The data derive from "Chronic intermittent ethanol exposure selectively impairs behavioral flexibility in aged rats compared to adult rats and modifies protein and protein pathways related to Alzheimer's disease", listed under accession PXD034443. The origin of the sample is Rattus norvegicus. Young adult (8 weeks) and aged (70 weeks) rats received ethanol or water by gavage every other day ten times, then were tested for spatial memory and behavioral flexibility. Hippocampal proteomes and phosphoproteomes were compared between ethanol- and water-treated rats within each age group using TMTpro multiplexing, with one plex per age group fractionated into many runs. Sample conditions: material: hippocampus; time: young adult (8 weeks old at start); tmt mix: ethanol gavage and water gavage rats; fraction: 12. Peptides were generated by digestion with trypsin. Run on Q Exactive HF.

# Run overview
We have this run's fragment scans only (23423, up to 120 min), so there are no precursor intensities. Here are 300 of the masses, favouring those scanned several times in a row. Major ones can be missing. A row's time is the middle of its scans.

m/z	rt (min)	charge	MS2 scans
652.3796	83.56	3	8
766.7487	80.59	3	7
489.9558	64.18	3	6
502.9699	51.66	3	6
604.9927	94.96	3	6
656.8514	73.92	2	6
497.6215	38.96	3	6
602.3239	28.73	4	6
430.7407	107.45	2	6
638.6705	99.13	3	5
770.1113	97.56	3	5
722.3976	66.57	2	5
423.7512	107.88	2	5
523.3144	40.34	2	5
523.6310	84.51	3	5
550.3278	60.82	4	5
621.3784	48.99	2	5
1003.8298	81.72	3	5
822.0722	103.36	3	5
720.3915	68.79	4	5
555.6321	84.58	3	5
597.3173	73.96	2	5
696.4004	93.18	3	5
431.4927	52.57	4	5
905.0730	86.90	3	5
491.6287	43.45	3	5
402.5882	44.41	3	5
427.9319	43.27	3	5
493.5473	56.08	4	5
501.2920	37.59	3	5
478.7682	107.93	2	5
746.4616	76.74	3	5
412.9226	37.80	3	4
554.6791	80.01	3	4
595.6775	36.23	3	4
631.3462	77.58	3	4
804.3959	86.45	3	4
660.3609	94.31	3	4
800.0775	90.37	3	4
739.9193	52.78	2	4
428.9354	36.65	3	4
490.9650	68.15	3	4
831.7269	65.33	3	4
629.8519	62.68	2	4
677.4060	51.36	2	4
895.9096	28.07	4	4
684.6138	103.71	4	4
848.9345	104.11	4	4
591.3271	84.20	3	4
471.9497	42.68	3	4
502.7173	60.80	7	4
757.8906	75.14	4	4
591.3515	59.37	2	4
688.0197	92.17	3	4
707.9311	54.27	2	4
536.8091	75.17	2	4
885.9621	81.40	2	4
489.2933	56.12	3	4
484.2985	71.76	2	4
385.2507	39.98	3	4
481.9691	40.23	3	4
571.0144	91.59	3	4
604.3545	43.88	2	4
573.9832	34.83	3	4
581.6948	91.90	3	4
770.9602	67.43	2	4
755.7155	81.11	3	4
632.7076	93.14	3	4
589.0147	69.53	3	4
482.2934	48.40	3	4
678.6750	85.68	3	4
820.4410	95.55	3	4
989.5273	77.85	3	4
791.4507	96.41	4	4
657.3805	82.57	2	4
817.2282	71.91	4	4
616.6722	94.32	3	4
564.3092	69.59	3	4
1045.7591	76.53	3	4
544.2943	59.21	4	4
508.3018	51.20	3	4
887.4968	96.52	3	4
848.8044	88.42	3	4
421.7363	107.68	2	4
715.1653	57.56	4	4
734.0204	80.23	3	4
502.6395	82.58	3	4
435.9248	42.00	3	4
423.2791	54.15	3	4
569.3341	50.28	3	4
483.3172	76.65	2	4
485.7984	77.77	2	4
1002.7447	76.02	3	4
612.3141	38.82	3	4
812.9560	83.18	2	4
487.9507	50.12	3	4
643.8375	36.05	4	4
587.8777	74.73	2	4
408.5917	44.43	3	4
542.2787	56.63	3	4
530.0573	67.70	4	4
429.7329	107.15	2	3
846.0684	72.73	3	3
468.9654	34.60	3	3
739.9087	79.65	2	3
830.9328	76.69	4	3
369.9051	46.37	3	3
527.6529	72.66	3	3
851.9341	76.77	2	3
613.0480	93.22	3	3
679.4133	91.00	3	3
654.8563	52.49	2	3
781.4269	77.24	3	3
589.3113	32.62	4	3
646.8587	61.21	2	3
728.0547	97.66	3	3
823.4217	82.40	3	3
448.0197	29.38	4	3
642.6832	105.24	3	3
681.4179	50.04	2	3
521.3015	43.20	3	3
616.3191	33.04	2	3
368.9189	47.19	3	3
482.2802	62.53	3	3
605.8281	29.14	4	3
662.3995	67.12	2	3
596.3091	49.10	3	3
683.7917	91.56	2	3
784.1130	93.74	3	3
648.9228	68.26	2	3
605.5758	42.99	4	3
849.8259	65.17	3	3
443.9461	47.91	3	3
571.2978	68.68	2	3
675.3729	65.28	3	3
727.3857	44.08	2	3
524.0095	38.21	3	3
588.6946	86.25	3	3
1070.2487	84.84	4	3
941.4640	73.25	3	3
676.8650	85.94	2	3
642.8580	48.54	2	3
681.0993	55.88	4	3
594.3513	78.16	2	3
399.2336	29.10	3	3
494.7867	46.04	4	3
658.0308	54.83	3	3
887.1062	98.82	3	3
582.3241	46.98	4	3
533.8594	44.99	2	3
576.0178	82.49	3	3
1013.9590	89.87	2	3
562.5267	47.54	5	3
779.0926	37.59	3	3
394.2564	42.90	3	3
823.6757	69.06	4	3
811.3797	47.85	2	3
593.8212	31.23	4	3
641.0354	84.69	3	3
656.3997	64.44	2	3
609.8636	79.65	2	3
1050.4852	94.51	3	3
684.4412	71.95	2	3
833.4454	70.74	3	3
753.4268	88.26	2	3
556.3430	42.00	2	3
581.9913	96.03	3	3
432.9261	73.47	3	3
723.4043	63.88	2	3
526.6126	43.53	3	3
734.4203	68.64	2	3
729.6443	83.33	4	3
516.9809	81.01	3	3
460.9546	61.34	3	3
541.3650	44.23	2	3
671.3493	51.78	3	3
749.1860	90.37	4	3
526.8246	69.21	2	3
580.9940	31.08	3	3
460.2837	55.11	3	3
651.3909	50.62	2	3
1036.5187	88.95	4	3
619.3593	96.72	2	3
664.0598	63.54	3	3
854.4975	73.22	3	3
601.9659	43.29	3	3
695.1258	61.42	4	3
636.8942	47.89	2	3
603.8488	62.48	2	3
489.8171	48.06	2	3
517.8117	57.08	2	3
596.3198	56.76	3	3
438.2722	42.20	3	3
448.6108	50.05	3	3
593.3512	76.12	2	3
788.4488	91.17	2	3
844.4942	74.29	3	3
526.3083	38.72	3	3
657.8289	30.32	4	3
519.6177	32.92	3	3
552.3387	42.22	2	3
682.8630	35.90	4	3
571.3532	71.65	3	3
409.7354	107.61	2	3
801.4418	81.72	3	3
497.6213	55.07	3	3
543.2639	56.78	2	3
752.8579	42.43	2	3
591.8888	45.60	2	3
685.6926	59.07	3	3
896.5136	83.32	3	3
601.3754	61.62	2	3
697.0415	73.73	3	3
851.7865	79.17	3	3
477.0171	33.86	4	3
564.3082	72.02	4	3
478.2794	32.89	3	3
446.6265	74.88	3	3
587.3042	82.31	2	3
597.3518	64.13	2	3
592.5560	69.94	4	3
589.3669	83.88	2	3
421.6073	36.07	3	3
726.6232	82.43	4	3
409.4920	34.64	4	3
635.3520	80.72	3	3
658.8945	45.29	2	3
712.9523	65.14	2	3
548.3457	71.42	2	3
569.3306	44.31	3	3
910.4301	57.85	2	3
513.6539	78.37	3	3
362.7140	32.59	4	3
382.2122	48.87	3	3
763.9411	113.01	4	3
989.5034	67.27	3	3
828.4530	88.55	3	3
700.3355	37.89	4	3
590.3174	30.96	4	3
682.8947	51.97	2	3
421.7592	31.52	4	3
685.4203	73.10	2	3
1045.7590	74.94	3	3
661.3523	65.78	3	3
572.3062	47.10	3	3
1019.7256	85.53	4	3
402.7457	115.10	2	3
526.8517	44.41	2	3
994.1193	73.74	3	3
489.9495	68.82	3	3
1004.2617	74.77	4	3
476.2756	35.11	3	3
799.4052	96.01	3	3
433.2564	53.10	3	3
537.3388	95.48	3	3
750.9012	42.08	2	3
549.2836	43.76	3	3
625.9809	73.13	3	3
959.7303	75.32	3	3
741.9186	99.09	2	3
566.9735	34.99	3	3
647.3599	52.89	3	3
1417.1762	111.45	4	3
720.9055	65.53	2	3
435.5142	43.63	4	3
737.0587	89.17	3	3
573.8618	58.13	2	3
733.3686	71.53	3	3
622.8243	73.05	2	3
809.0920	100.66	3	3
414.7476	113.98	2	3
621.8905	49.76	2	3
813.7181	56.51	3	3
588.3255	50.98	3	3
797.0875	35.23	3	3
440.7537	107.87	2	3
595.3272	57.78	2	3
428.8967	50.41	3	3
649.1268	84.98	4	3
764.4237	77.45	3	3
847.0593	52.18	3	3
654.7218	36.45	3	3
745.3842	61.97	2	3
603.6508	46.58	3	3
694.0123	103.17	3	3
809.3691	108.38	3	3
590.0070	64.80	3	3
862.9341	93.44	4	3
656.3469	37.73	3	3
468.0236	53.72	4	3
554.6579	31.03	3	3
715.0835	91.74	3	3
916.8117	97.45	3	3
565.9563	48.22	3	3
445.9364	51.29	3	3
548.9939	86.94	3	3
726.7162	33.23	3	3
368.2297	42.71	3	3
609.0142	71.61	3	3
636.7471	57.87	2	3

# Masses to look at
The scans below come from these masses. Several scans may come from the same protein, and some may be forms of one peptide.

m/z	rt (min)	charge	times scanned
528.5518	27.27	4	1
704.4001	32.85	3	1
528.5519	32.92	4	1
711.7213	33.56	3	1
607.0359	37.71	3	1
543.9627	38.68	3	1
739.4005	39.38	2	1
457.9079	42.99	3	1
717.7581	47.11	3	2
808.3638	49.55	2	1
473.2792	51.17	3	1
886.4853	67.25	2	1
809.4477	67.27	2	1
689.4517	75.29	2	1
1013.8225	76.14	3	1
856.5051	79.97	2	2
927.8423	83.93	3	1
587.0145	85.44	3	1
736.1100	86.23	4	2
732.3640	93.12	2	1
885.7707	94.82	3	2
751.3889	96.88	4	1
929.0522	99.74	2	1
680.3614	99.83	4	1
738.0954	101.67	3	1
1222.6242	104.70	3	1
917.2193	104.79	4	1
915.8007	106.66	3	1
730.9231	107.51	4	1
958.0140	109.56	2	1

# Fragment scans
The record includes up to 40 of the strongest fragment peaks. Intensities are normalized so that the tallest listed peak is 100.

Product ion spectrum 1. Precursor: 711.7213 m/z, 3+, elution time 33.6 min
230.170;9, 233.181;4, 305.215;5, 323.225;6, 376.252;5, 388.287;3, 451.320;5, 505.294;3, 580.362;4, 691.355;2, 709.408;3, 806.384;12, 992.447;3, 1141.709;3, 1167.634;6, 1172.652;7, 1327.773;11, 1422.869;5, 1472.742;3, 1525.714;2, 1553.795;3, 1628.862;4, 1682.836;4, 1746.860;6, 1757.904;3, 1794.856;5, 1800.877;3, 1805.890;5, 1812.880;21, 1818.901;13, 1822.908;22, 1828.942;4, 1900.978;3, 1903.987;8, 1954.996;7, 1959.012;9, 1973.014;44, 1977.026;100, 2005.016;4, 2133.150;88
Likeliest peptide: [TMTpro]-AEGEDGEK[TMTpro]EEK[TMTpro] (fairly confident)
Ions assigned: 451.320: y1, 580.362: y2, 709.408: y3, 1141.709: y4, 1327.773: y6, 1628.862: y9, 1757.904: y10, 376.252: b1, 505.294: b2, 691.355: b4, 806.384: b5, 992.447: b7, 1553.795: b9, 1682.836: b10, 2133.150: precursor, 305.215: whole tag

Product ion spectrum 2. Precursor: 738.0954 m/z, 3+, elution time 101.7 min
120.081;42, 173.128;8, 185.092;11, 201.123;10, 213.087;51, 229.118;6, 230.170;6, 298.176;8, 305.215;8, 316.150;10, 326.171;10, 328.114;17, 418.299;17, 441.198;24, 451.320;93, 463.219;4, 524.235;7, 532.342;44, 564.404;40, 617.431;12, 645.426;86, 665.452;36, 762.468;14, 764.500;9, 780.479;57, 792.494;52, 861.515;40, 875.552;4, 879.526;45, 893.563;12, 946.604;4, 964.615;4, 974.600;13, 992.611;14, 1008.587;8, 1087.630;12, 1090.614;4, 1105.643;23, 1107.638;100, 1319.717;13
Likeliest peptide: [TMTpro]-LNLFSLDPDIDTLK[TMTpro] (confident)
Ions assigned: 451.320: y1, 564.404: y2, 665.452: y3, 780.479: y4, 893.563: y5, 1008.587: y6, 1105.643: y7, 418.299: b1, 532.342: b2, 645.426: b3, 792.494: b4, 879.526: b5, 992.611: b6, 1107.638: b7, 1319.717: b9, 762.468: y4-H2O, 875.552: y5-H2O, 1087.630: y7-H2O, 861.515: b5-H2O, 974.600: b6-H2O, 1090.614: b7-NH3, 617.431: a3, 764.500: a4, 964.615: a6, 173.128: internal SL-CO, 185.092: internal DP-CO, 201.123: internal SL, 213.087: internal DP, 229.118: internal LD, 316.150: internal SLD, 326.171: internal LDP, 328.114: internal DPD, 441.198: internal LDPD, 463.219: internal FSLD, 120.081: Imm-F, 305.215: whole tag

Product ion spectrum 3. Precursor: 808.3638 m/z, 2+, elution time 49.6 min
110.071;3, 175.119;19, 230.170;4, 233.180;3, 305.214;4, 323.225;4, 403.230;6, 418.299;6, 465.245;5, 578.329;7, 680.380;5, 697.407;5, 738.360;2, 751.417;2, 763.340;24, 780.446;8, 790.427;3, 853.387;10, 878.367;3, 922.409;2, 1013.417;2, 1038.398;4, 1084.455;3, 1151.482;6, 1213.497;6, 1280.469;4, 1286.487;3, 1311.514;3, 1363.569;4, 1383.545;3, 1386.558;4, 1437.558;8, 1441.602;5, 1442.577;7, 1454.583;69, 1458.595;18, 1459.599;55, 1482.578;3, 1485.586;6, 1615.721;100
Likeliest peptide: [TMTpro]-C[Carbamidomethyl]LC[Carbamidomethyl]DC[Carbamidomethyl]AELDR (confident)
Ions assigned: 175.119: y1, 403.230: y3, 763.340: y6, 878.367: y7, 1038.398: y8, 1151.482: y9, 465.245: b1, 578.329: b2, 738.360: b3, 853.387: b4, 1013.417: b5, 1084.455: b6, 1213.497: b7, 1441.602: b9, 1615.721: precursor, 305.214: whole tag

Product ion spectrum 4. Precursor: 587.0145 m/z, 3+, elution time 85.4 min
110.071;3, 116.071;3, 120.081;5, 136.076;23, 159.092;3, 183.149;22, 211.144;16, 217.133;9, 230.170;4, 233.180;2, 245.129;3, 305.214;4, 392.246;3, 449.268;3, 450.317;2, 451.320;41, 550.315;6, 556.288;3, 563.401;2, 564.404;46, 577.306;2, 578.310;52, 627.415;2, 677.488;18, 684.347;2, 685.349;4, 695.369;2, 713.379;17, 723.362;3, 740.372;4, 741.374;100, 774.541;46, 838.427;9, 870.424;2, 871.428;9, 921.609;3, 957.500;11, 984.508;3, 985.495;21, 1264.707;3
Likeliest peptide: [TMTpro]-SGEYPFPLIK[TMTpro] (confident)
Ions assigned: 451.320: y1, 564.404: y2, 677.488: y3, 774.541: y4, 921.609: y5, 392.246: b1, 449.268: b2, 578.310: b3, 741.374: b4, 838.427: b5, 985.495: b6, 723.362: b4-H2O, 550.315: a3, 713.379: a4, 957.500: a6, 183.149: internal PL-CO, 211.144: internal PL, 217.133: internal PF-CO, 245.129: internal PF, 120.081: Imm-F, 136.076: Imm-Y, 305.214: whole tag

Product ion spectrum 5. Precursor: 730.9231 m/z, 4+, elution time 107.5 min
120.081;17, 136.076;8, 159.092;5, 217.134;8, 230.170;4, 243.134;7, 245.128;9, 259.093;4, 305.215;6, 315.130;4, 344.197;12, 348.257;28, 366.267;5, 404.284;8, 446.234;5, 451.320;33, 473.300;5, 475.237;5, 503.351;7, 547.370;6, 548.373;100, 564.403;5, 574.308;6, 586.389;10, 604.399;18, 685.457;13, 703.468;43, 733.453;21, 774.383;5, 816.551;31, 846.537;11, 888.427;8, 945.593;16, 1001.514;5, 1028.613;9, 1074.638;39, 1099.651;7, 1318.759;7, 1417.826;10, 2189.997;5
Likeliest peptide: [TMTpro]-VVTVLEEPFVMVAENILGQPK[TMTpro] (confident)
Ions assigned: 451.320: y1, 548.373: y2, 733.453: y4, 846.537: y5, 404.284: b1, 503.351: b2, 604.399: b3, 703.468: b4, 816.551: b5, 945.593: b6, 1074.638: b7, 1318.759: b9, 1417.826: b10, 586.389: b3-H2O, 685.457: b4-H2O, 217.134: internal PF-CO, 243.134: internal LE, 245.128: internal PF, 259.093: internal EE, 315.130: internal AEN, 344.197: internal PFV, 475.237: internal PFVM, 574.308: internal PFVMV, 120.081: Imm-F, 305.215: whole tag

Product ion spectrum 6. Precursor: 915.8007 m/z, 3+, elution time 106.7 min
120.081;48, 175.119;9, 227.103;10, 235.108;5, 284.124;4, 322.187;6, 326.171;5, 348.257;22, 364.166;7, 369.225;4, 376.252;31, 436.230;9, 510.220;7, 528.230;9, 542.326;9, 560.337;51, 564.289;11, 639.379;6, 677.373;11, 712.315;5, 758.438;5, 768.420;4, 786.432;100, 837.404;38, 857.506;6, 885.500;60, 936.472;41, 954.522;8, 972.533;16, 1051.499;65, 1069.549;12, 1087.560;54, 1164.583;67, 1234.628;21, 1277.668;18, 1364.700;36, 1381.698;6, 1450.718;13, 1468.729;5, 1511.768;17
Likeliest peptide: [TMTpro]-APSPEVSDFFSILDVC[Carbamidomethyl]LQNFR (confident)
Ions assigned: 175.119: y1, 322.187: y2, 436.230: y3, 564.289: y4, 677.373: y5, 837.404: y6, 936.472: y7, 1051.499: y8, 1164.583: y9, 1277.668: y10, 1364.700: y11, 1511.768: y12, 376.252: b1, 560.337: b3, 786.432: b5, 885.500: b6, 972.533: b7, 1087.560: b8, 1234.628: b9, 1381.698: b10, 1468.729: b11, 542.326: b3-H2O, 639.379: b4-H2O, 768.420: b5-H2O, 954.522: b7-H2O, 1069.549: b8-H2O, 1450.718: b11-H2O, 348.257: a1, 758.438: a5, 857.506: a6, 227.103: internal PE, 235.108: internal FS, 326.171: internal PEV, 528.230: internal PEVSD, 120.081: Imm-F

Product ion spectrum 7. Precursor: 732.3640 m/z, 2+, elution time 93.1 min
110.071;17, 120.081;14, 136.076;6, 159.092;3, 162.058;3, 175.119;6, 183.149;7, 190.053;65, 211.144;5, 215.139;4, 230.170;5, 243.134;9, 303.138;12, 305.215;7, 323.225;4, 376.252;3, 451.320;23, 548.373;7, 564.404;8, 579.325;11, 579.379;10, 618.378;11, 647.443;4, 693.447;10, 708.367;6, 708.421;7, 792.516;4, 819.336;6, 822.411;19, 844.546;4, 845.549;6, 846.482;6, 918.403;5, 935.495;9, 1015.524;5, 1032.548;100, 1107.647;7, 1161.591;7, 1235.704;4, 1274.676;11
Likeliest peptide: [Acetyl]-M[Oxidation]LEPLNEGFLSR (confident)
Ions assigned: 175.119: y1, 579.325: y5, 708.367: y6, 822.411: y7, 935.495: y8, 1032.548: y9, 1161.591: y10, 1274.676: y11, 190.053: b1, 303.138: b2, 1015.524: y9-NH3, 162.058: a1, 183.149: internal PL-CO, 211.144: internal PL, 215.139: internal LE-CO, 243.134: internal LE, 120.081: Imm-F

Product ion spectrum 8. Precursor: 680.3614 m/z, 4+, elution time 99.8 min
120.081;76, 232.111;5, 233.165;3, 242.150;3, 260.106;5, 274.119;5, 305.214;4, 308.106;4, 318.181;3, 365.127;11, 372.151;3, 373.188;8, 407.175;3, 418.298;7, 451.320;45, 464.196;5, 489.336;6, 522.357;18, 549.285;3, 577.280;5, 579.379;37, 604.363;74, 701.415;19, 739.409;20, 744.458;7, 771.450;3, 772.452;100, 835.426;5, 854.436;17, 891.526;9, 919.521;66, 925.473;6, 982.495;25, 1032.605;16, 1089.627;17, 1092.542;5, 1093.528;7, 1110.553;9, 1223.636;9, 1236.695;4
Likeliest peptide: [TMTpro]-LADPAFIGFC[Carbamidomethyl]VLQGADC[Carbamidomethyl]GAK[TMTpro] (confident)
Ions assigned: 451.320: y1, 522.357: y2, 579.379: y3, 739.409: y4, 854.436: y5, 925.473: y6, 982.495: y7, 1110.553: y8, 1223.636: y9, 418.298: b1, 489.336: b2, 604.363: b3, 701.415: b4, 772.452: b5, 919.521: b6, 1032.605: b7, 1089.627: b8, 1236.695: b9, 1092.542: y8-H2O, 1093.528: y8-NH3, 744.458: a5, 891.526: a6, 232.111: internal C[Carbamidomethyl]V-CO, 242.150: internal LQ, 260.106: internal C[Carbamidomethyl]V, 308.106: internal FC[Carbamidomethyl], 318.181: internal FIG, 365.127: internal GFC[Carbamidomethyl], 372.151: internal QGAD, 373.188: internal C[Carbamidomethyl]VL, 407.175: internal FC[Carbamidomethyl]V, 464.196: internal GFC[Carbamidomethyl]V, 120.081: Imm-F, 305.214: whole tag

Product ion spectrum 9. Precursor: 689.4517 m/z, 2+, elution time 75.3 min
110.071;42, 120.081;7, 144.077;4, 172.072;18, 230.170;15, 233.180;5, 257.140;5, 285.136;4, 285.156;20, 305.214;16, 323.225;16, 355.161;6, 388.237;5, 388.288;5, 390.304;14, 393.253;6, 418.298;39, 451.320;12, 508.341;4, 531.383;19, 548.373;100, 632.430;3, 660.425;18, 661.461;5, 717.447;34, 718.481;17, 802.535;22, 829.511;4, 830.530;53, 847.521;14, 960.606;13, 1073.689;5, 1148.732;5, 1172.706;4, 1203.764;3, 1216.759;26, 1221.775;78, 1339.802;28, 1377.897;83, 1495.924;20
Likeliest peptide: [TMTpro]-LIEGLPK[TMTpro] (confident)
Ions assigned: 451.320: y1, 548.373: y2, 661.461: y3, 718.481: y4, 847.521: y5, 960.606: y6, 418.298: b1, 531.383: b2, 660.425: b3, 717.447: b4, 830.530: b5, 829.511: y5-H2O, 390.304: a1, 632.430: a3, 802.535: a5, 1377.897: precursor, 305.214: whole tag

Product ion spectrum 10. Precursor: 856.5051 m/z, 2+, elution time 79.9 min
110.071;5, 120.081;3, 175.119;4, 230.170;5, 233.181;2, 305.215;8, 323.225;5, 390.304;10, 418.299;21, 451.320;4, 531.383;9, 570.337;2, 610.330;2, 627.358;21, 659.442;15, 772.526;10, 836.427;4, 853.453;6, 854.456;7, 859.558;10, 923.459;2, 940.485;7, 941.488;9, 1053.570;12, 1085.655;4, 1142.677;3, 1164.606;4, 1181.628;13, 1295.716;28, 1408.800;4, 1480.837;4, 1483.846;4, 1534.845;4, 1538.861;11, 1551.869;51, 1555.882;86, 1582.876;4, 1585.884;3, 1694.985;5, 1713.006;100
Likeliest peptide: [TMTpro]-ILQISPEGPLQGR (confident)
Ions assigned: 175.119: y1, 570.337: y5, 627.358: y6, 853.453: y8, 940.485: y9, 1053.570: y10, 1181.628: y11, 418.299: b1, 531.383: b2, 659.442: b3, 772.526: b4, 859.558: b5, 1085.655: b7, 1142.677: b8, 610.330: y6-NH3, 836.427: y8-NH3, 923.459: y9-NH3, 1164.606: y11-NH3, 390.304: a1, 305.215: whole tag, 854.456: y8 isotope

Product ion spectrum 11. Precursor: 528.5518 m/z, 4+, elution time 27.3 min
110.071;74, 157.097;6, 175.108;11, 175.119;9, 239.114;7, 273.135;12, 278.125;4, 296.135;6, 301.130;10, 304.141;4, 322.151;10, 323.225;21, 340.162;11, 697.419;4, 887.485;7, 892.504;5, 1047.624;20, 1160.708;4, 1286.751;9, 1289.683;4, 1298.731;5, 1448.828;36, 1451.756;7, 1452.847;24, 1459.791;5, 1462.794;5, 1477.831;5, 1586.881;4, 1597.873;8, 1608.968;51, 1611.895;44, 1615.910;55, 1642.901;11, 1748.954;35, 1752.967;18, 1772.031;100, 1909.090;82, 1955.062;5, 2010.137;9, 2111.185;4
Likeliest peptide: [TMTpro]-TTHYGSLPQK[TMTpro]SQR (fairly confident)
Ions assigned: 175.119: y1, 1047.624: y6, 1160.708: y7, 1289.683: b9, 1286.751: y9-H2O, 1586.881: y11-H2O, 2111.185: precursor, 110.071: Imm-H

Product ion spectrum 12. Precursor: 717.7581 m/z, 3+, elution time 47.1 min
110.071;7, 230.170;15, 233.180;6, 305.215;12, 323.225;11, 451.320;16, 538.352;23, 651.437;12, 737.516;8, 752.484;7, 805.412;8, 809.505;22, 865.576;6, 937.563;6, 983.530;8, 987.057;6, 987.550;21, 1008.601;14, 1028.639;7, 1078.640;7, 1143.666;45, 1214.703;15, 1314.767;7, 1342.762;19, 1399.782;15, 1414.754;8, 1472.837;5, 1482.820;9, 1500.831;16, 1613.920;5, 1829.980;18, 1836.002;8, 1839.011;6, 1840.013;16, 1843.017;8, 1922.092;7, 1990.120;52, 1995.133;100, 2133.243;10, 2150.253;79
Likeliest peptide: [TMTpro]-K[TMTpro]GAYDAQGTLSK[TMTpro] (confident)
Ions assigned: 451.320: y1, 538.352: y2, 651.437: y3, 752.484: y4, 809.505: y5, 937.563: y6, 1008.601: y7, 1414.754: y11, 737.516: b1, 865.576: b3, 1028.639: b4, 1143.666: b5, 1214.703: b6, 1342.762: b7, 1399.782: b8, 1500.831: b9, 1613.920: b10, 1482.820: b9-H2O, 1314.767: a7, 1472.837: a9, 305.215: whole tag

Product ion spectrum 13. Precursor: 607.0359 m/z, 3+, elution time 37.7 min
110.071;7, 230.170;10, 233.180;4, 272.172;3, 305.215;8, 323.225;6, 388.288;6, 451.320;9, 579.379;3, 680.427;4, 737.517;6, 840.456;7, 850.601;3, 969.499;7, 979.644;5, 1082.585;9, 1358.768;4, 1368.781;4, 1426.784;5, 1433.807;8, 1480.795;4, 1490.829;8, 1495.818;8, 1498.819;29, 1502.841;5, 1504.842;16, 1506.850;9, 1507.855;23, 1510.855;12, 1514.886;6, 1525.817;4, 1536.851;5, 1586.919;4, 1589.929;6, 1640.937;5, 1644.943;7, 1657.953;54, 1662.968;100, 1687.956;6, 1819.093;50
Likeliest peptide: [TMTpro]-K[TMTpro]IEC[Carbamidomethyl]TQK[TMTpro] (fairly confident)
Ions assigned: 451.320: y1, 579.379: y2, 680.427: y3, 840.456: y4, 969.499: y5, 1082.585: y6, 737.517: b1, 850.601: b2, 979.644: b3, 1368.781: b6, 1819.093: precursor, 305.215: whole tag

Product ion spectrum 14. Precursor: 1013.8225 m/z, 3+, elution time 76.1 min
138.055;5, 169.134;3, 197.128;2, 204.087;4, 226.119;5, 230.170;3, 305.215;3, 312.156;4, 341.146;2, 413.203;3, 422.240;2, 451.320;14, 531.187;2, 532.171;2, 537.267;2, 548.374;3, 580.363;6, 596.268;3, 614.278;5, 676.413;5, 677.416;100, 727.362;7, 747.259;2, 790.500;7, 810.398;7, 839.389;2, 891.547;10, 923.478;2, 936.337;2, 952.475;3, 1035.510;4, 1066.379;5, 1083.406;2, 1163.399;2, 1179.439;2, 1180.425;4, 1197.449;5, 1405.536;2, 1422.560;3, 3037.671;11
Likeliest peptide: QSSMDSEGNFNPQPVDTSNITIPEK[TMTpro] (fairly confident)
Ions assigned: 451.320: y1, 580.363: y2, 677.416: y3, 790.500: y4, 891.547: y5, 936.337: b9, 1083.406: b10, 1197.449: b11, 1422.560: b13, 531.187: b5-H2O, 532.171: b5-NH3, 747.259: b7-H2O, 1066.379: b10-NH3, 1179.439: b11-H2O, 1180.425: b11-NH3, 1405.536: b13-NH3, 169.134: internal PV-CO, 197.128: internal PV, 226.119: internal PQ, 312.156: internal PVD, 413.203: internal PVDT, 422.240: internal PQPV, 537.267: internal PQPVD, 614.278: internal PVDTSN, 305.215: whole tag

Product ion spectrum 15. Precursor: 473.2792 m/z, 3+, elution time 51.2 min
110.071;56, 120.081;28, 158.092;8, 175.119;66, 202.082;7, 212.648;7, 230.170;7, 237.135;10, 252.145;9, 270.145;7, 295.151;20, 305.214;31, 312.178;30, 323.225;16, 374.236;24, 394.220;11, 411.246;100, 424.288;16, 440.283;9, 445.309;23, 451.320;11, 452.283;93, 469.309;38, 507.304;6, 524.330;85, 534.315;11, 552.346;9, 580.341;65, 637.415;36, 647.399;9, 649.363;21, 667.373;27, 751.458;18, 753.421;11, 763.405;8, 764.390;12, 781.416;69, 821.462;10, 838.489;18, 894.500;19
Likeliest peptide: [TMTpro]-FQSNLIVHR (confident)
Ions assigned: 175.119: y1, 312.178: y2, 411.246: y3, 524.330: y4, 637.415: y5, 751.458: y6, 838.489: y7, 452.283: b1, 580.341: b2, 667.373: b3, 781.416: b4, 894.500: b5, 158.092: y1-NH3, 295.151: y2-NH3, 394.220: y3-NH3, 507.304: y4-NH3, 821.462: y7-NH3, 649.363: b3-H2O, 763.405: b4-H2O, 764.390: b4-NH3, 424.288: a1, 552.346: a2, 753.421: a4, 202.082: internal SN, 237.135: internal VH, 110.071: Imm-H, 120.081: Imm-F, 305.214: whole tag

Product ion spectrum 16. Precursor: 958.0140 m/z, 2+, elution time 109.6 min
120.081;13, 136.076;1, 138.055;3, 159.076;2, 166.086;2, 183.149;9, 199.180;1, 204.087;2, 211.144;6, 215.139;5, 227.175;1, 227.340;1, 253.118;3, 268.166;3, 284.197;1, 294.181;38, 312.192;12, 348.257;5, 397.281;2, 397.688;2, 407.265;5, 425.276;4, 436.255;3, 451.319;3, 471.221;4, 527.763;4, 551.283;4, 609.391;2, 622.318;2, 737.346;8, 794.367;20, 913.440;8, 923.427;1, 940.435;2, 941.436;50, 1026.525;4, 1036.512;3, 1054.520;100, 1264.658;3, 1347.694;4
Likeliest peptide: [TMTpro]-MDADGFLPITLIASF (confident)
Ions assigned: 166.086: y1, 253.118: y2, 436.255: b1, 551.283: b2, 622.318: b3, 737.346: b4, 794.367: b5, 941.436: b6, 1054.520: b7, 1264.658: b9, 923.427: b6-H2O, 1036.512: b7-H2O, 1347.694: b10-H2O, 913.440: a6, 1026.525: a7, 159.076: internal AS, 183.149: internal LP-CO, 199.180: internal LI-CO, 211.144: internal LP, 215.139: internal IT, 227.175: internal LI, 294.181: internal PIT-H2O, 312.192: internal PIT, 425.276: internal LPIT, 120.081: Imm-F

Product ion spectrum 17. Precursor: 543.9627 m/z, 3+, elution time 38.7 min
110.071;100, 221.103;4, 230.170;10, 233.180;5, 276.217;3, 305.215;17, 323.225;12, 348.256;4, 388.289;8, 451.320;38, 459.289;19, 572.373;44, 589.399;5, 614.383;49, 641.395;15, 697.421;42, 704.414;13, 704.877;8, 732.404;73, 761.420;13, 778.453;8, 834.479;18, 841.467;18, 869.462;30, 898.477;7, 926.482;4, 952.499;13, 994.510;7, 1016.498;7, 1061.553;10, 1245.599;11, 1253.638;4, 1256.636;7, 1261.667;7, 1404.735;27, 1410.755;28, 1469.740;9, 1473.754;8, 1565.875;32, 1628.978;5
Likeliest peptide: [TMTpro]-PGLC[Carbamidomethyl]HM[Oxidation]YK[TMTpro] (confident)
Ions assigned: 451.320: y1, 614.383: y2, 761.420: y3, 898.477: y4, 459.289: b2, 572.373: b3, 732.404: b4, 869.462: b5, 1016.498: b6, 697.421: y3-CH4SO, 834.479: y4-CH4SO, 994.510: y5-CH4SO, 952.499: b6-CH4SO, 704.414: a4, 841.467: a5, 110.071: Imm-H, 305.215: whole tag

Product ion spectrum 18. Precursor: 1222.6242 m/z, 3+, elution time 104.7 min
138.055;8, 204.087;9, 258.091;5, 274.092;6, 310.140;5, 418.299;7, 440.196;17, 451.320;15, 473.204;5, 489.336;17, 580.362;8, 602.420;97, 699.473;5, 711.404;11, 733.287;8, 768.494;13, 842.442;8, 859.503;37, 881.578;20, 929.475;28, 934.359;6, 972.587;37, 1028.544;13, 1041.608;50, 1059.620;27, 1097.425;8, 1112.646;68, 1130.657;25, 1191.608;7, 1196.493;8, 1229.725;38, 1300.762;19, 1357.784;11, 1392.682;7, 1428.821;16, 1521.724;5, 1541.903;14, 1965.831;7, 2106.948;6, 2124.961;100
Likeliest peptide: [TMTpro]-LALPC[Carbamidomethyl]LSAVAGALPPDYMESNYVSMMEK[TMTpro] (confident)
Ions assigned: 451.320: y1, 580.362: y2, 711.404: y3, 842.442: y4, 929.475: y5, 1028.544: y6, 1191.608: y7, 1392.682: y9, 1521.724: y10, 2124.961: y15, 418.299: b1, 489.336: b2, 602.420: b3, 699.473: b4, 859.503: b5, 972.587: b6, 1059.620: b7, 1130.657: b8, 1229.725: b9, 1300.762: b10, 1357.784: b11, 1428.821: b12, 1541.903: b13, 2106.948: y15-H2O, 1041.608: b7-H2O, 1112.646: b8-H2O, 258.091: internal PC[Carbamidomethyl], 310.140: internal PPD, 473.204: internal PPDY, 733.287: internal PPDYME

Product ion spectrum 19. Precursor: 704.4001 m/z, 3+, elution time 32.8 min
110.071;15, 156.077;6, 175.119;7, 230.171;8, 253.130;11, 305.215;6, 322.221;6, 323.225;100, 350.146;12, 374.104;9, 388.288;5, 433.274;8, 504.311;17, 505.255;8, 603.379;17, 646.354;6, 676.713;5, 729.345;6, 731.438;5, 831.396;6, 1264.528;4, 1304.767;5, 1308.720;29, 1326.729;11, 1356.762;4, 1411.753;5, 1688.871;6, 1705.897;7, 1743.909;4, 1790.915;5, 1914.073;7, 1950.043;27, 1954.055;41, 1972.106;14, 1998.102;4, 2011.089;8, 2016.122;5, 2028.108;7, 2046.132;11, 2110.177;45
Likeliest peptide: [TMTpro]-TTHYGSLPQK[TMTpro]SQR (fairly confident)
Ions assigned: 175.119: y1, 1304.767: y9, 1705.897: y12, 1688.871: y12-NH3, 110.071: Imm-H, 305.215: whole tag
Probably co-isolated: [TMTpro]-QAVQNGDMETSHGIC[Carbamidomethyl]R (3+, m/z 703.00): 504.311: b2, 505.255: y4, 603.379: b3, 729.345: y6, 731.438: b4

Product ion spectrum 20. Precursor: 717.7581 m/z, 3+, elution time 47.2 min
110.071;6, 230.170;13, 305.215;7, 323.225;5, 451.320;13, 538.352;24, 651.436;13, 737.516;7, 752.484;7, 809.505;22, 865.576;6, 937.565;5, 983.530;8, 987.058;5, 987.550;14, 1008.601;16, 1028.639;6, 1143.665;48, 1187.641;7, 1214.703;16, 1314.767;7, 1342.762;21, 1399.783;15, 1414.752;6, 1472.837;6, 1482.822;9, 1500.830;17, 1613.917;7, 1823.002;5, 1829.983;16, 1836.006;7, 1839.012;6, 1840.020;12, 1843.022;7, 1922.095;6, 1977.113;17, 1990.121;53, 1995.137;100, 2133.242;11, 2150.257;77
The same precursor as scan 12 and at about the same time. The peaks in common include scan 12's y1, y2, y3, y4, y5, y6, y7 and y11.
Likeliest peptide: [TMTpro]-K[TMTpro]GAYDAQGTLSK[TMTpro] (confident)
Ions assigned: 451.320: y1, 538.352: y2, 651.436: y3, 752.484: y4, 809.505: y5, 937.565: y6, 1008.601: y7, 1414.752: y11, 737.516: b1, 865.576: b3, 1028.639: b4, 1143.665: b5, 1214.703: b6, 1342.762: b7, 1399.783: b8, 1500.830: b9, 1613.917: b10, 1482.822: b9-H2O, 1314.767: a7, 1472.837: a9, 305.215: whole tag

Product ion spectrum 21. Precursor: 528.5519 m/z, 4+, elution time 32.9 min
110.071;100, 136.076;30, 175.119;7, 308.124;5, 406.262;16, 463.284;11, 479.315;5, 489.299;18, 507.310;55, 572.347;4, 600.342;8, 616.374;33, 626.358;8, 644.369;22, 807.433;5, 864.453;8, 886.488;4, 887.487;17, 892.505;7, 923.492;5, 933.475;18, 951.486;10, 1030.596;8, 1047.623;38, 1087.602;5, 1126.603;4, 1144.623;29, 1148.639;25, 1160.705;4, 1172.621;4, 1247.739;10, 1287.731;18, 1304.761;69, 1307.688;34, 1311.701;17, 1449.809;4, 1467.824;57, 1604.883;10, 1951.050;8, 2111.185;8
Same precursor as scan 11, but 6 min later. Shared peaks include scan 11's y1, y6 and y7.
Likeliest peptide: [TMTpro]-TTHYGSLPQK[TMTpro]SQR (confident)
Ions assigned: 175.119: y1, 1047.623: y6, 1160.705: y7, 1247.739: y8, 1304.761: y9, 1467.824: y10, 1604.883: y11, 406.262: b1, 507.310: b2, 644.369: b3, 807.433: b4, 864.453: b5, 951.486: b6, 1030.596: y6-NH3, 572.347: y7-NH3 2+, 1287.731: y9-NH3, 1449.809: y10-H2O, 489.299: b2-H2O, 626.358: b3-H2O, 933.475: b6-H2O, 479.315: a2, 616.374: a3, 923.492: a6, 2111.185: precursor, 308.124: internal YGS, 110.071: Imm-H, 136.076: Imm-Y

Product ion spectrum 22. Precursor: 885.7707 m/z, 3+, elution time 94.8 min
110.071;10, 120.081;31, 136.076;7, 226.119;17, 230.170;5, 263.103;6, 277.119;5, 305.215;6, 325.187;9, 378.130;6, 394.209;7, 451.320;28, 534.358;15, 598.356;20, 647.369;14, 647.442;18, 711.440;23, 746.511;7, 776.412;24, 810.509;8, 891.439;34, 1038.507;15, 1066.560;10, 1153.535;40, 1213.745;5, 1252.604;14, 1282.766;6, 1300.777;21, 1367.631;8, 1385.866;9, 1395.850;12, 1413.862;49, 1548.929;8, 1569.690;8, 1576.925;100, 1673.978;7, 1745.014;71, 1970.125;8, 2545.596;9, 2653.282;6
Likeliest peptide: [TMTpro]-NDLEDFDVDSDFEVLM[Oxidation]K[TMTpro] (confident)
Ions assigned: 451.320: y1, 598.356: y2, 711.440: y3, 810.509: y4, 647.369: b3, 776.412: b4, 891.439: b5, 1038.507: b6, 1153.535: b7, 1252.604: b8, 1367.631: b9, 1569.690: b11, 534.358: y2-CH4SO, 647.442: y3-CH4SO, 746.511: y4-CH4SO, 378.130: internal DFD, 120.081: Imm-F, 305.215: whole tag

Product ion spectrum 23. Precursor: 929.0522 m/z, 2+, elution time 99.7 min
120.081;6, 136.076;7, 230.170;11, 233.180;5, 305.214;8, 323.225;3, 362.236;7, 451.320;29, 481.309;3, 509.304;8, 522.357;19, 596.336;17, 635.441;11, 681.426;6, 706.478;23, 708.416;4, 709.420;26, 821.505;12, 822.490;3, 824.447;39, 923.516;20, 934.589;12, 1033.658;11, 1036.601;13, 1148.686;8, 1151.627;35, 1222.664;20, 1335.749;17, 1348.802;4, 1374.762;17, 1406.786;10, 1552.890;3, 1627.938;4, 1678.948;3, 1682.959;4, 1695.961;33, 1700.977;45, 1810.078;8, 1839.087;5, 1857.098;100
Likeliest peptide: [TMTpro]-GFSIDVLDALAK[TMTpro] (confident)
Ions assigned: 451.320: y1, 522.357: y2, 635.441: y3, 706.478: y4, 821.505: y5, 934.589: y6, 1033.658: y7, 1148.686: y8, 1348.802: y10, 362.236: b1, 509.304: b2, 596.336: b3, 709.420: b4, 824.447: b5, 923.516: b6, 1036.601: b7, 1151.627: b8, 1222.664: b9, 1335.749: b10, 1406.786: b11, 481.309: a2, 681.426: a4, 1857.098: precursor, 120.081: Imm-F, 305.214: whole tag

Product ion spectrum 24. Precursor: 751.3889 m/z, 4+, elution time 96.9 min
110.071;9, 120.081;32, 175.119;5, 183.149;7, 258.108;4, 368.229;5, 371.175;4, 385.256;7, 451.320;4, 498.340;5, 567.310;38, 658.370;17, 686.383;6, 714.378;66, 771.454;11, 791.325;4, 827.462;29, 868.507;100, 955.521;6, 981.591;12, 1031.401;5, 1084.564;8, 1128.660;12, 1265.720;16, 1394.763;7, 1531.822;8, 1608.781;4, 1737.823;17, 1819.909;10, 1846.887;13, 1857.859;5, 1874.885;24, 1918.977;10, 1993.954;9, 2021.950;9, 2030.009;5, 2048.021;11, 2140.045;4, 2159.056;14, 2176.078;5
Likeliest peptide: [TMTpro]-FDFLQEVC[Carbamidomethyl]QHEHFIPLC[Carbamidomethyl]LPIR (confident)
Ions assigned: 175.119: y1, 385.256: y3, 498.340: y4, 658.370: y5, 771.454: y6, 868.507: y7, 981.591: y8, 1128.660: y9, 1265.720: y10, 1394.763: y11, 1531.822: y12, 1819.909: y14, 1918.977: y15, 2048.021: y16, 2176.078: y17, 567.310: b2, 714.378: b3, 827.462: b4, 955.521: b5, 1084.564: b6, 1608.781: b10, 1737.823: b11, 1874.885: b12, 2021.950: b13, 368.229: y3-NH3, 2030.009: y16-H2O, 2159.056: y17-NH3, 1857.859: b12-NH3, 686.383: a3, 1846.887: a12, 1993.954: a13, 258.108: internal QE, 371.175: internal PLC[Carbamidomethyl], 110.071: Imm-H, 120.081: Imm-F

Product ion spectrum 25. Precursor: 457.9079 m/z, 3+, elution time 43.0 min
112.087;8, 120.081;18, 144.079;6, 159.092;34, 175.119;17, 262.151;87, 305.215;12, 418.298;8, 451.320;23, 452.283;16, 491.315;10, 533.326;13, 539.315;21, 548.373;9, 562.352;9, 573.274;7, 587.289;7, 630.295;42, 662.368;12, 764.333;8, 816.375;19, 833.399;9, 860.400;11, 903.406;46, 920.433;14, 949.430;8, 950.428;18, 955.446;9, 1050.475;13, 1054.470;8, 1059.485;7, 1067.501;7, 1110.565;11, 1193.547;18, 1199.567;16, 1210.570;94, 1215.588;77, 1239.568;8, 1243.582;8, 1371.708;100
Likeliest peptide: [TMTpro]-FSWGGRDSR (confident)
Ions assigned: 175.119: y1, 262.151: y2, 833.399: y7, 920.433: y8, 452.283: b1, 539.315: b2, 1110.565: b7, 573.274: y5-NH3, 630.295: y6-NH3, 816.375: y7-NH3, 903.406: y8-NH3, 1371.708: precursor, 112.087: Imm-R-NH3, 120.081: Imm-F, 159.092: Imm-W, 305.215: whole tag

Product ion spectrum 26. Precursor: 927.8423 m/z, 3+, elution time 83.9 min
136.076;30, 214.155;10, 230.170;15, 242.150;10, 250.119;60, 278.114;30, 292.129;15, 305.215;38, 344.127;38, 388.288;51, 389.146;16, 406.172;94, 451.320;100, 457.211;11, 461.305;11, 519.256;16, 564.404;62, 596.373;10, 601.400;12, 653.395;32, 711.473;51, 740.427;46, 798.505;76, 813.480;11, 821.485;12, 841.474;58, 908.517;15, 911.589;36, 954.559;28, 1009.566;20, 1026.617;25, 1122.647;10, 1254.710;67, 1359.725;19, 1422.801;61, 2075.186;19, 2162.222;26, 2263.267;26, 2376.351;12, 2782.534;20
Likeliest peptide: NYQLTSGYK[TMTpro]PAPMDLSFIK[TMTpro] (confident)
Ions assigned: 451.320: y1, 564.404: y2, 711.473: y3, 798.505: y4, 911.589: y5, 1026.617: y6, 1254.710: y8, 1422.801: y10, 2075.186: y13, 2162.222: y14, 2263.267: y15, 2376.351: y16, 278.114: b2, 406.172: b3, 519.256: b4, 1359.725: b9, 389.146: b3-NH3, 250.119: a2, 214.155: internal QL-CO, 242.150: internal QL, 292.129: internal YQ, 344.127: internal PMD, 457.211: internal PMDL, 596.373: internal YK[TMTpro], 601.400: internal K[TMTpro]PA, 653.395: internal GYK[TMTpro], 740.427: internal SGYK[TMTpro], 136.076: Imm-Y, 305.215: whole tag

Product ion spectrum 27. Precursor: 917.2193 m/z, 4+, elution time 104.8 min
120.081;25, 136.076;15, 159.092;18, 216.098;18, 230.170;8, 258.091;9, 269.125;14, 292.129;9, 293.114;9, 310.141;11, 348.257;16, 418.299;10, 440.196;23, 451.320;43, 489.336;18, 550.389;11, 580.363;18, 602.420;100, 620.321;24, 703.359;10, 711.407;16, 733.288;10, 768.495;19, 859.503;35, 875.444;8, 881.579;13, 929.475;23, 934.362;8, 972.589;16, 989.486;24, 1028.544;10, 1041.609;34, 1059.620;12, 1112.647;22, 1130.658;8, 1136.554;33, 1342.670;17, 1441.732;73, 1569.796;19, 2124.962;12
The same neutral mass as scan 18, in a different charge state and at about the same time. The peaks in common include scan 18's b7, b8, y1, y2, y3, y5, y6 and y15.
Likeliest peptide: [TMTpro]-LALPC[Carbamidomethyl]LSAVAGALPPDYMESNYVSMMEK[TMTpro] (fairly confident)
Ions assigned: 451.320: y1, 580.363: y2, 711.407: y3, 929.475: y5, 1028.544: y6, 2124.962: y15, 418.299: b1, 489.336: b2, 602.420: b3, 859.503: b5, 972.589: b6, 1059.620: b7, 1130.658: b8, 1041.609: b7-H2O, 1112.647: b8-H2O, 258.091: internal PC[Carbamidomethyl], 310.141: internal PPD, 733.288: internal PPDYME, 136.076: Imm-Y

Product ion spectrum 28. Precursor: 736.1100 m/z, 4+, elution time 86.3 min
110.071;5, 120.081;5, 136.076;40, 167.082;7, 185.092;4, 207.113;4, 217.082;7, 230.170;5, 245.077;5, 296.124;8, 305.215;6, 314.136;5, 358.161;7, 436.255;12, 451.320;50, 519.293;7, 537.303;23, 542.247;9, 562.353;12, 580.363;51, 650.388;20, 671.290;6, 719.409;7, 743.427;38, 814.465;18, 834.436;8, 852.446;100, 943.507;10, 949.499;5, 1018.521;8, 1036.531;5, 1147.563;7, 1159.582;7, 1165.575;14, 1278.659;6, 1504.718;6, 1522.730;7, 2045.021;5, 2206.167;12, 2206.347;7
Likeliest peptide: [TMTpro]-MTLSDPSELDELM[Oxidation]SEEAYEK[TMTpro] (confident)
Ions assigned: 451.320: y1, 580.363: y2, 743.427: y3, 814.465: y4, 943.507: y5, 1159.582: y7, 436.255: b1, 537.303: b2, 650.388: b3, 852.446: b5, 949.499: b6, 1036.531: b7, 1165.575: b8, 1278.659: b9, 1522.730: b11, 562.353: y2-H2O, 519.293: b2-H2O, 719.409: b4-H2O, 834.436: b5-H2O, 1018.521: b7-H2O, 1147.563: b8-H2O, 1504.718: b11-H2O, 167.082: internal PS-H2O, 185.092: internal PS, 217.082: internal SE, 245.077: internal DE, 296.124: internal PSE-H2O, 314.136: internal PSE, 358.161: internal ELD, 542.247: internal PSELD, 671.290: internal PSELDE, 136.076: Imm-Y, 305.215: whole tag

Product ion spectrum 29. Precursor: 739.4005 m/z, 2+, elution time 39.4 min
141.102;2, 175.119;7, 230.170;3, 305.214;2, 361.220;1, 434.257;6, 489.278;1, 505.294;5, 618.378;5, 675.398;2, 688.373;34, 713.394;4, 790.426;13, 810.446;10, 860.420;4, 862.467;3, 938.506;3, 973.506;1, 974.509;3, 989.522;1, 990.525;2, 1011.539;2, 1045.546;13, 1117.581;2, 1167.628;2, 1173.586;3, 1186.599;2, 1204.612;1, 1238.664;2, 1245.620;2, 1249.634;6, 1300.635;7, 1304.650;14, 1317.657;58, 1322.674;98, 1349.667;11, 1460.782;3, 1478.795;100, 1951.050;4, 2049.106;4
Likeliest peptide: [TMTpro]-EALGDAQQSVR (confident)
Ions assigned: 175.119: y1, 361.220: y3, 489.278: y4, 688.373: y6, 860.420: y8, 973.506: y9, 434.257: b1, 505.294: b2, 618.378: b3, 675.398: b4, 790.426: b5, 989.522: b7, 1117.581: b8, 1204.612: b9, 1186.599: b9-H2O, 305.214: whole tag

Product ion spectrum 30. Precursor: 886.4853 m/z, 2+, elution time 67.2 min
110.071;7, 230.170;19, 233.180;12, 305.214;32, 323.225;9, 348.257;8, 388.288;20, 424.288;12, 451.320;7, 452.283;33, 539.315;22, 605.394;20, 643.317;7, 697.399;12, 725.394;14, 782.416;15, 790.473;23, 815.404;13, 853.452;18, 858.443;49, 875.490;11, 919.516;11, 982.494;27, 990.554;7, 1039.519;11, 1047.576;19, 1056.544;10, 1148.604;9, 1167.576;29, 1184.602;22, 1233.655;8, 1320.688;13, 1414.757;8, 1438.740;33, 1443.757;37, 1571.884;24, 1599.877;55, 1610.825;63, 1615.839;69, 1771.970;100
Likeliest peptide: [TMTpro]-FSWGAEGQK[TMTpro]PG (confident)
Ions assigned: 605.394: y3, 790.473: y5, 919.516: y6, 990.554: y7, 1047.576: y8, 1233.655: y9, 1320.688: y10, 452.283: b1, 539.315: b2, 725.394: b3, 782.416: b4, 853.452: b5, 982.494: b6, 1039.519: b7, 1167.576: b8, 1599.877: b9, 424.288: a1, 697.399: a3, 1571.884: a9, 1771.970: precursor, 305.214: whole tag

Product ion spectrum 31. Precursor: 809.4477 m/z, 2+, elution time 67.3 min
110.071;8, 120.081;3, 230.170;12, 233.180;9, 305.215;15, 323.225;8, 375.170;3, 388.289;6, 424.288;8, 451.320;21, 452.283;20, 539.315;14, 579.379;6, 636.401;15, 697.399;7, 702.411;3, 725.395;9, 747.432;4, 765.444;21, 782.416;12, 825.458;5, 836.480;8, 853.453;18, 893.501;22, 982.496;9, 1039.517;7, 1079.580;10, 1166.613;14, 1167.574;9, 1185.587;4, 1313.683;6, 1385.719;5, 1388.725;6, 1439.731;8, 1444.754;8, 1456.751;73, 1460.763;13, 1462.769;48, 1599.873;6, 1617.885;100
Compared with scan 30, this peptide measures about 154.08 Da lighter. Shared peaks include scan 30's b1, b2, b3, b4, b5, b6, b7 and b8. Moved by the same mass: that scan's y3 to 451.320 (y1 here), y5 to 636.401 (y3 here), y6 to 765.444 (y4 here), y7 to 836.480 (y5 here), y8 to 893.501 (y6 here).
Likeliest peptide: [TMTpro]-FSWGAEGQK[TMTpro] (confident)
Ions assigned: 451.320: y1, 579.379: y2, 636.401: y3, 765.444: y4, 836.480: y5, 893.501: y6, 1079.580: y7, 1166.613: y8, 452.283: b1, 539.315: b2, 725.395: b3, 782.416: b4, 853.453: b5, 982.496: b6, 1039.517: b7, 1167.574: b8, 747.432: y4-H2O, 424.288: a1, 697.399: a3, 825.458: a5, 1617.885: precursor, 120.081: Imm-F, 305.215: whole tag

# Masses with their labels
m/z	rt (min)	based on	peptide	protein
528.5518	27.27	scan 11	[TMTpro]-TTHYGSLPQK[TMTpro]SQR	Mbp
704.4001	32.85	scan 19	[TMTpro]-TTHYGSLPQK[TMTpro]SQR	Mbp
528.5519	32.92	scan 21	[TMTpro]-TTHYGSLPQK[TMTpro]SQR	Mbp
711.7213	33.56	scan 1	[TMTpro]-AEGEDGEK[TMTpro]EEK[TMTpro]	Ryr2
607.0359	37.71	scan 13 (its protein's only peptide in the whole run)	[TMTpro]-K[TMTpro]IEC[Carbamidomethyl]TQK[TMTpro]	Sema4c (rests on one peptide)
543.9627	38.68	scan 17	[TMTpro]-PGLC[Carbamidomethyl]HM[Oxidation]YK[TMTpro]	Mbp
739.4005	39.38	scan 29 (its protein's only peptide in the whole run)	[TMTpro]-EALGDAQQSVR	Dnajc7 (rests on one peptide)
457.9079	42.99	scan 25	[TMTpro]-FSWGGRDSR	a variant or close relative of Mbp
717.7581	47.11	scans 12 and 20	[TMTpro]-K[TMTpro]GAYDAQGTLSK[TMTpro]	Mbp
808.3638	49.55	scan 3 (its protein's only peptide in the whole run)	[TMTpro]-C[Carbamidomethyl]LC[Carbamidomethyl]DC[Carbamidomethyl]AELDR	Tsc2 (rests on one peptide)
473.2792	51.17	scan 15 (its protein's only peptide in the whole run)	[TMTpro]-FQSNLIVHR	Bcl11b (rests on one peptide)
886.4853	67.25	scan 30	[TMTpro]-FSWGAEGQK[TMTpro]PG	Mbp
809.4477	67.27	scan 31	[TMTpro]-FSWGAEGQK[TMTpro]	Mbp
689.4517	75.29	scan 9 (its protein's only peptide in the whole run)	[TMTpro]-LIEGLPK[TMTpro]	Mrpl37 (rests on one peptide)
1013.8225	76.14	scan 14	QSSMDSEGNFNPQPVDTSNITIPEK[TMTpro]	Ryr2
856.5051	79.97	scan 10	[TMTpro]-ILQISPEGPLQGR	Dock10
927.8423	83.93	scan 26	NYQLTSGYK[TMTpro]PAPMDLSFIK[TMTpro]	Ryr2
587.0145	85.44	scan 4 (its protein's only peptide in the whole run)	[TMTpro]-SGEYPFPLIK[TMTpro]	Acadm (rests on one peptide)
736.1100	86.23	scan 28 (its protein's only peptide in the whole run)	[TMTpro]-MTLSDPSELDELM[Oxidation]SEEAYEK[TMTpro]	Gcsh (rests on one peptide)
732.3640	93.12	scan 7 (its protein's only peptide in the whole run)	[Acetyl]-M[Oxidation]LEPLNEGFLSR	Syt17 (rests on one peptide)
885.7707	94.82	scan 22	[TMTpro]-NDLEDFDVDSDFEVLM[Oxidation]K[TMTpro]	Ryr2
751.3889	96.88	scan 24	[TMTpro]-FDFLQEVC[Carbamidomethyl]QHEHFIPLC[Carbamidomethyl]LPIR	Dock10
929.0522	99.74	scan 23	[TMTpro]-GFSIDVLDALAK[TMTpro]	Grid1
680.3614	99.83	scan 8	[TMTpro]-LADPAFIGFC[Carbamidomethyl]VLQGADC[Carbamidomethyl]GAK[TMTpro]	Uap1l1
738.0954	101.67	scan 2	[TMTpro]-LNLFSLDPDIDTLK[TMTpro]	Dock10
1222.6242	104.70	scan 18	[TMTpro]-LALPC[Carbamidomethyl]LSAVAGALPPDYMESNYVSMMEK[TMTpro]	Ryr2
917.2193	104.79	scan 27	[TMTpro]-LALPC[Carbamidomethyl]LSAVAGALPPDYMESNYVSMMEK[TMTpro]	Ryr2
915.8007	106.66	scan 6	[TMTpro]-APSPEVSDFFSILDVC[Carbamidomethyl]LQNFR	Dock10
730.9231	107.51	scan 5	[TMTpro]-VVTVLEEPFVMVAENILGQPK[TMTpro]	Grid1
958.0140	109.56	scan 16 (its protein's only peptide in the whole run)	[TMTpro]-MDADGFLPITLIASF	Larp1 (rests on one peptide)

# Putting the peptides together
- Scans 1, 14, 18, 22, 26 and 27: 5 peptides of Ryanodine receptor 2 (Ryr2, B0LPN4). These scans cover residues 962-980, 1325-1341, 2656-2708 and 4429-4439 of its 4955 residues.
- Scans 2, 6, 10 and 24: 4 peptides of Dedicator of cytokinesis 10 (Dock10, A0ABK0KZN9). These scans cover residues 301-313, 370-383, 1109-1129 and 1373-1393 of its 2209 residues.
- Scans 5 and 23: 2 peptides of Glutamate receptor ionotropic, delta-1 (Grid1, Q62640). These scans cover residues 441-461 and 465-476 of its 1009 residues.
- Scans 11, 12, 17, 19, 20, 21, 25, 30 and 31: 6 peptides of Myelin basic protein (Mbp, P02688) or of its close relatives.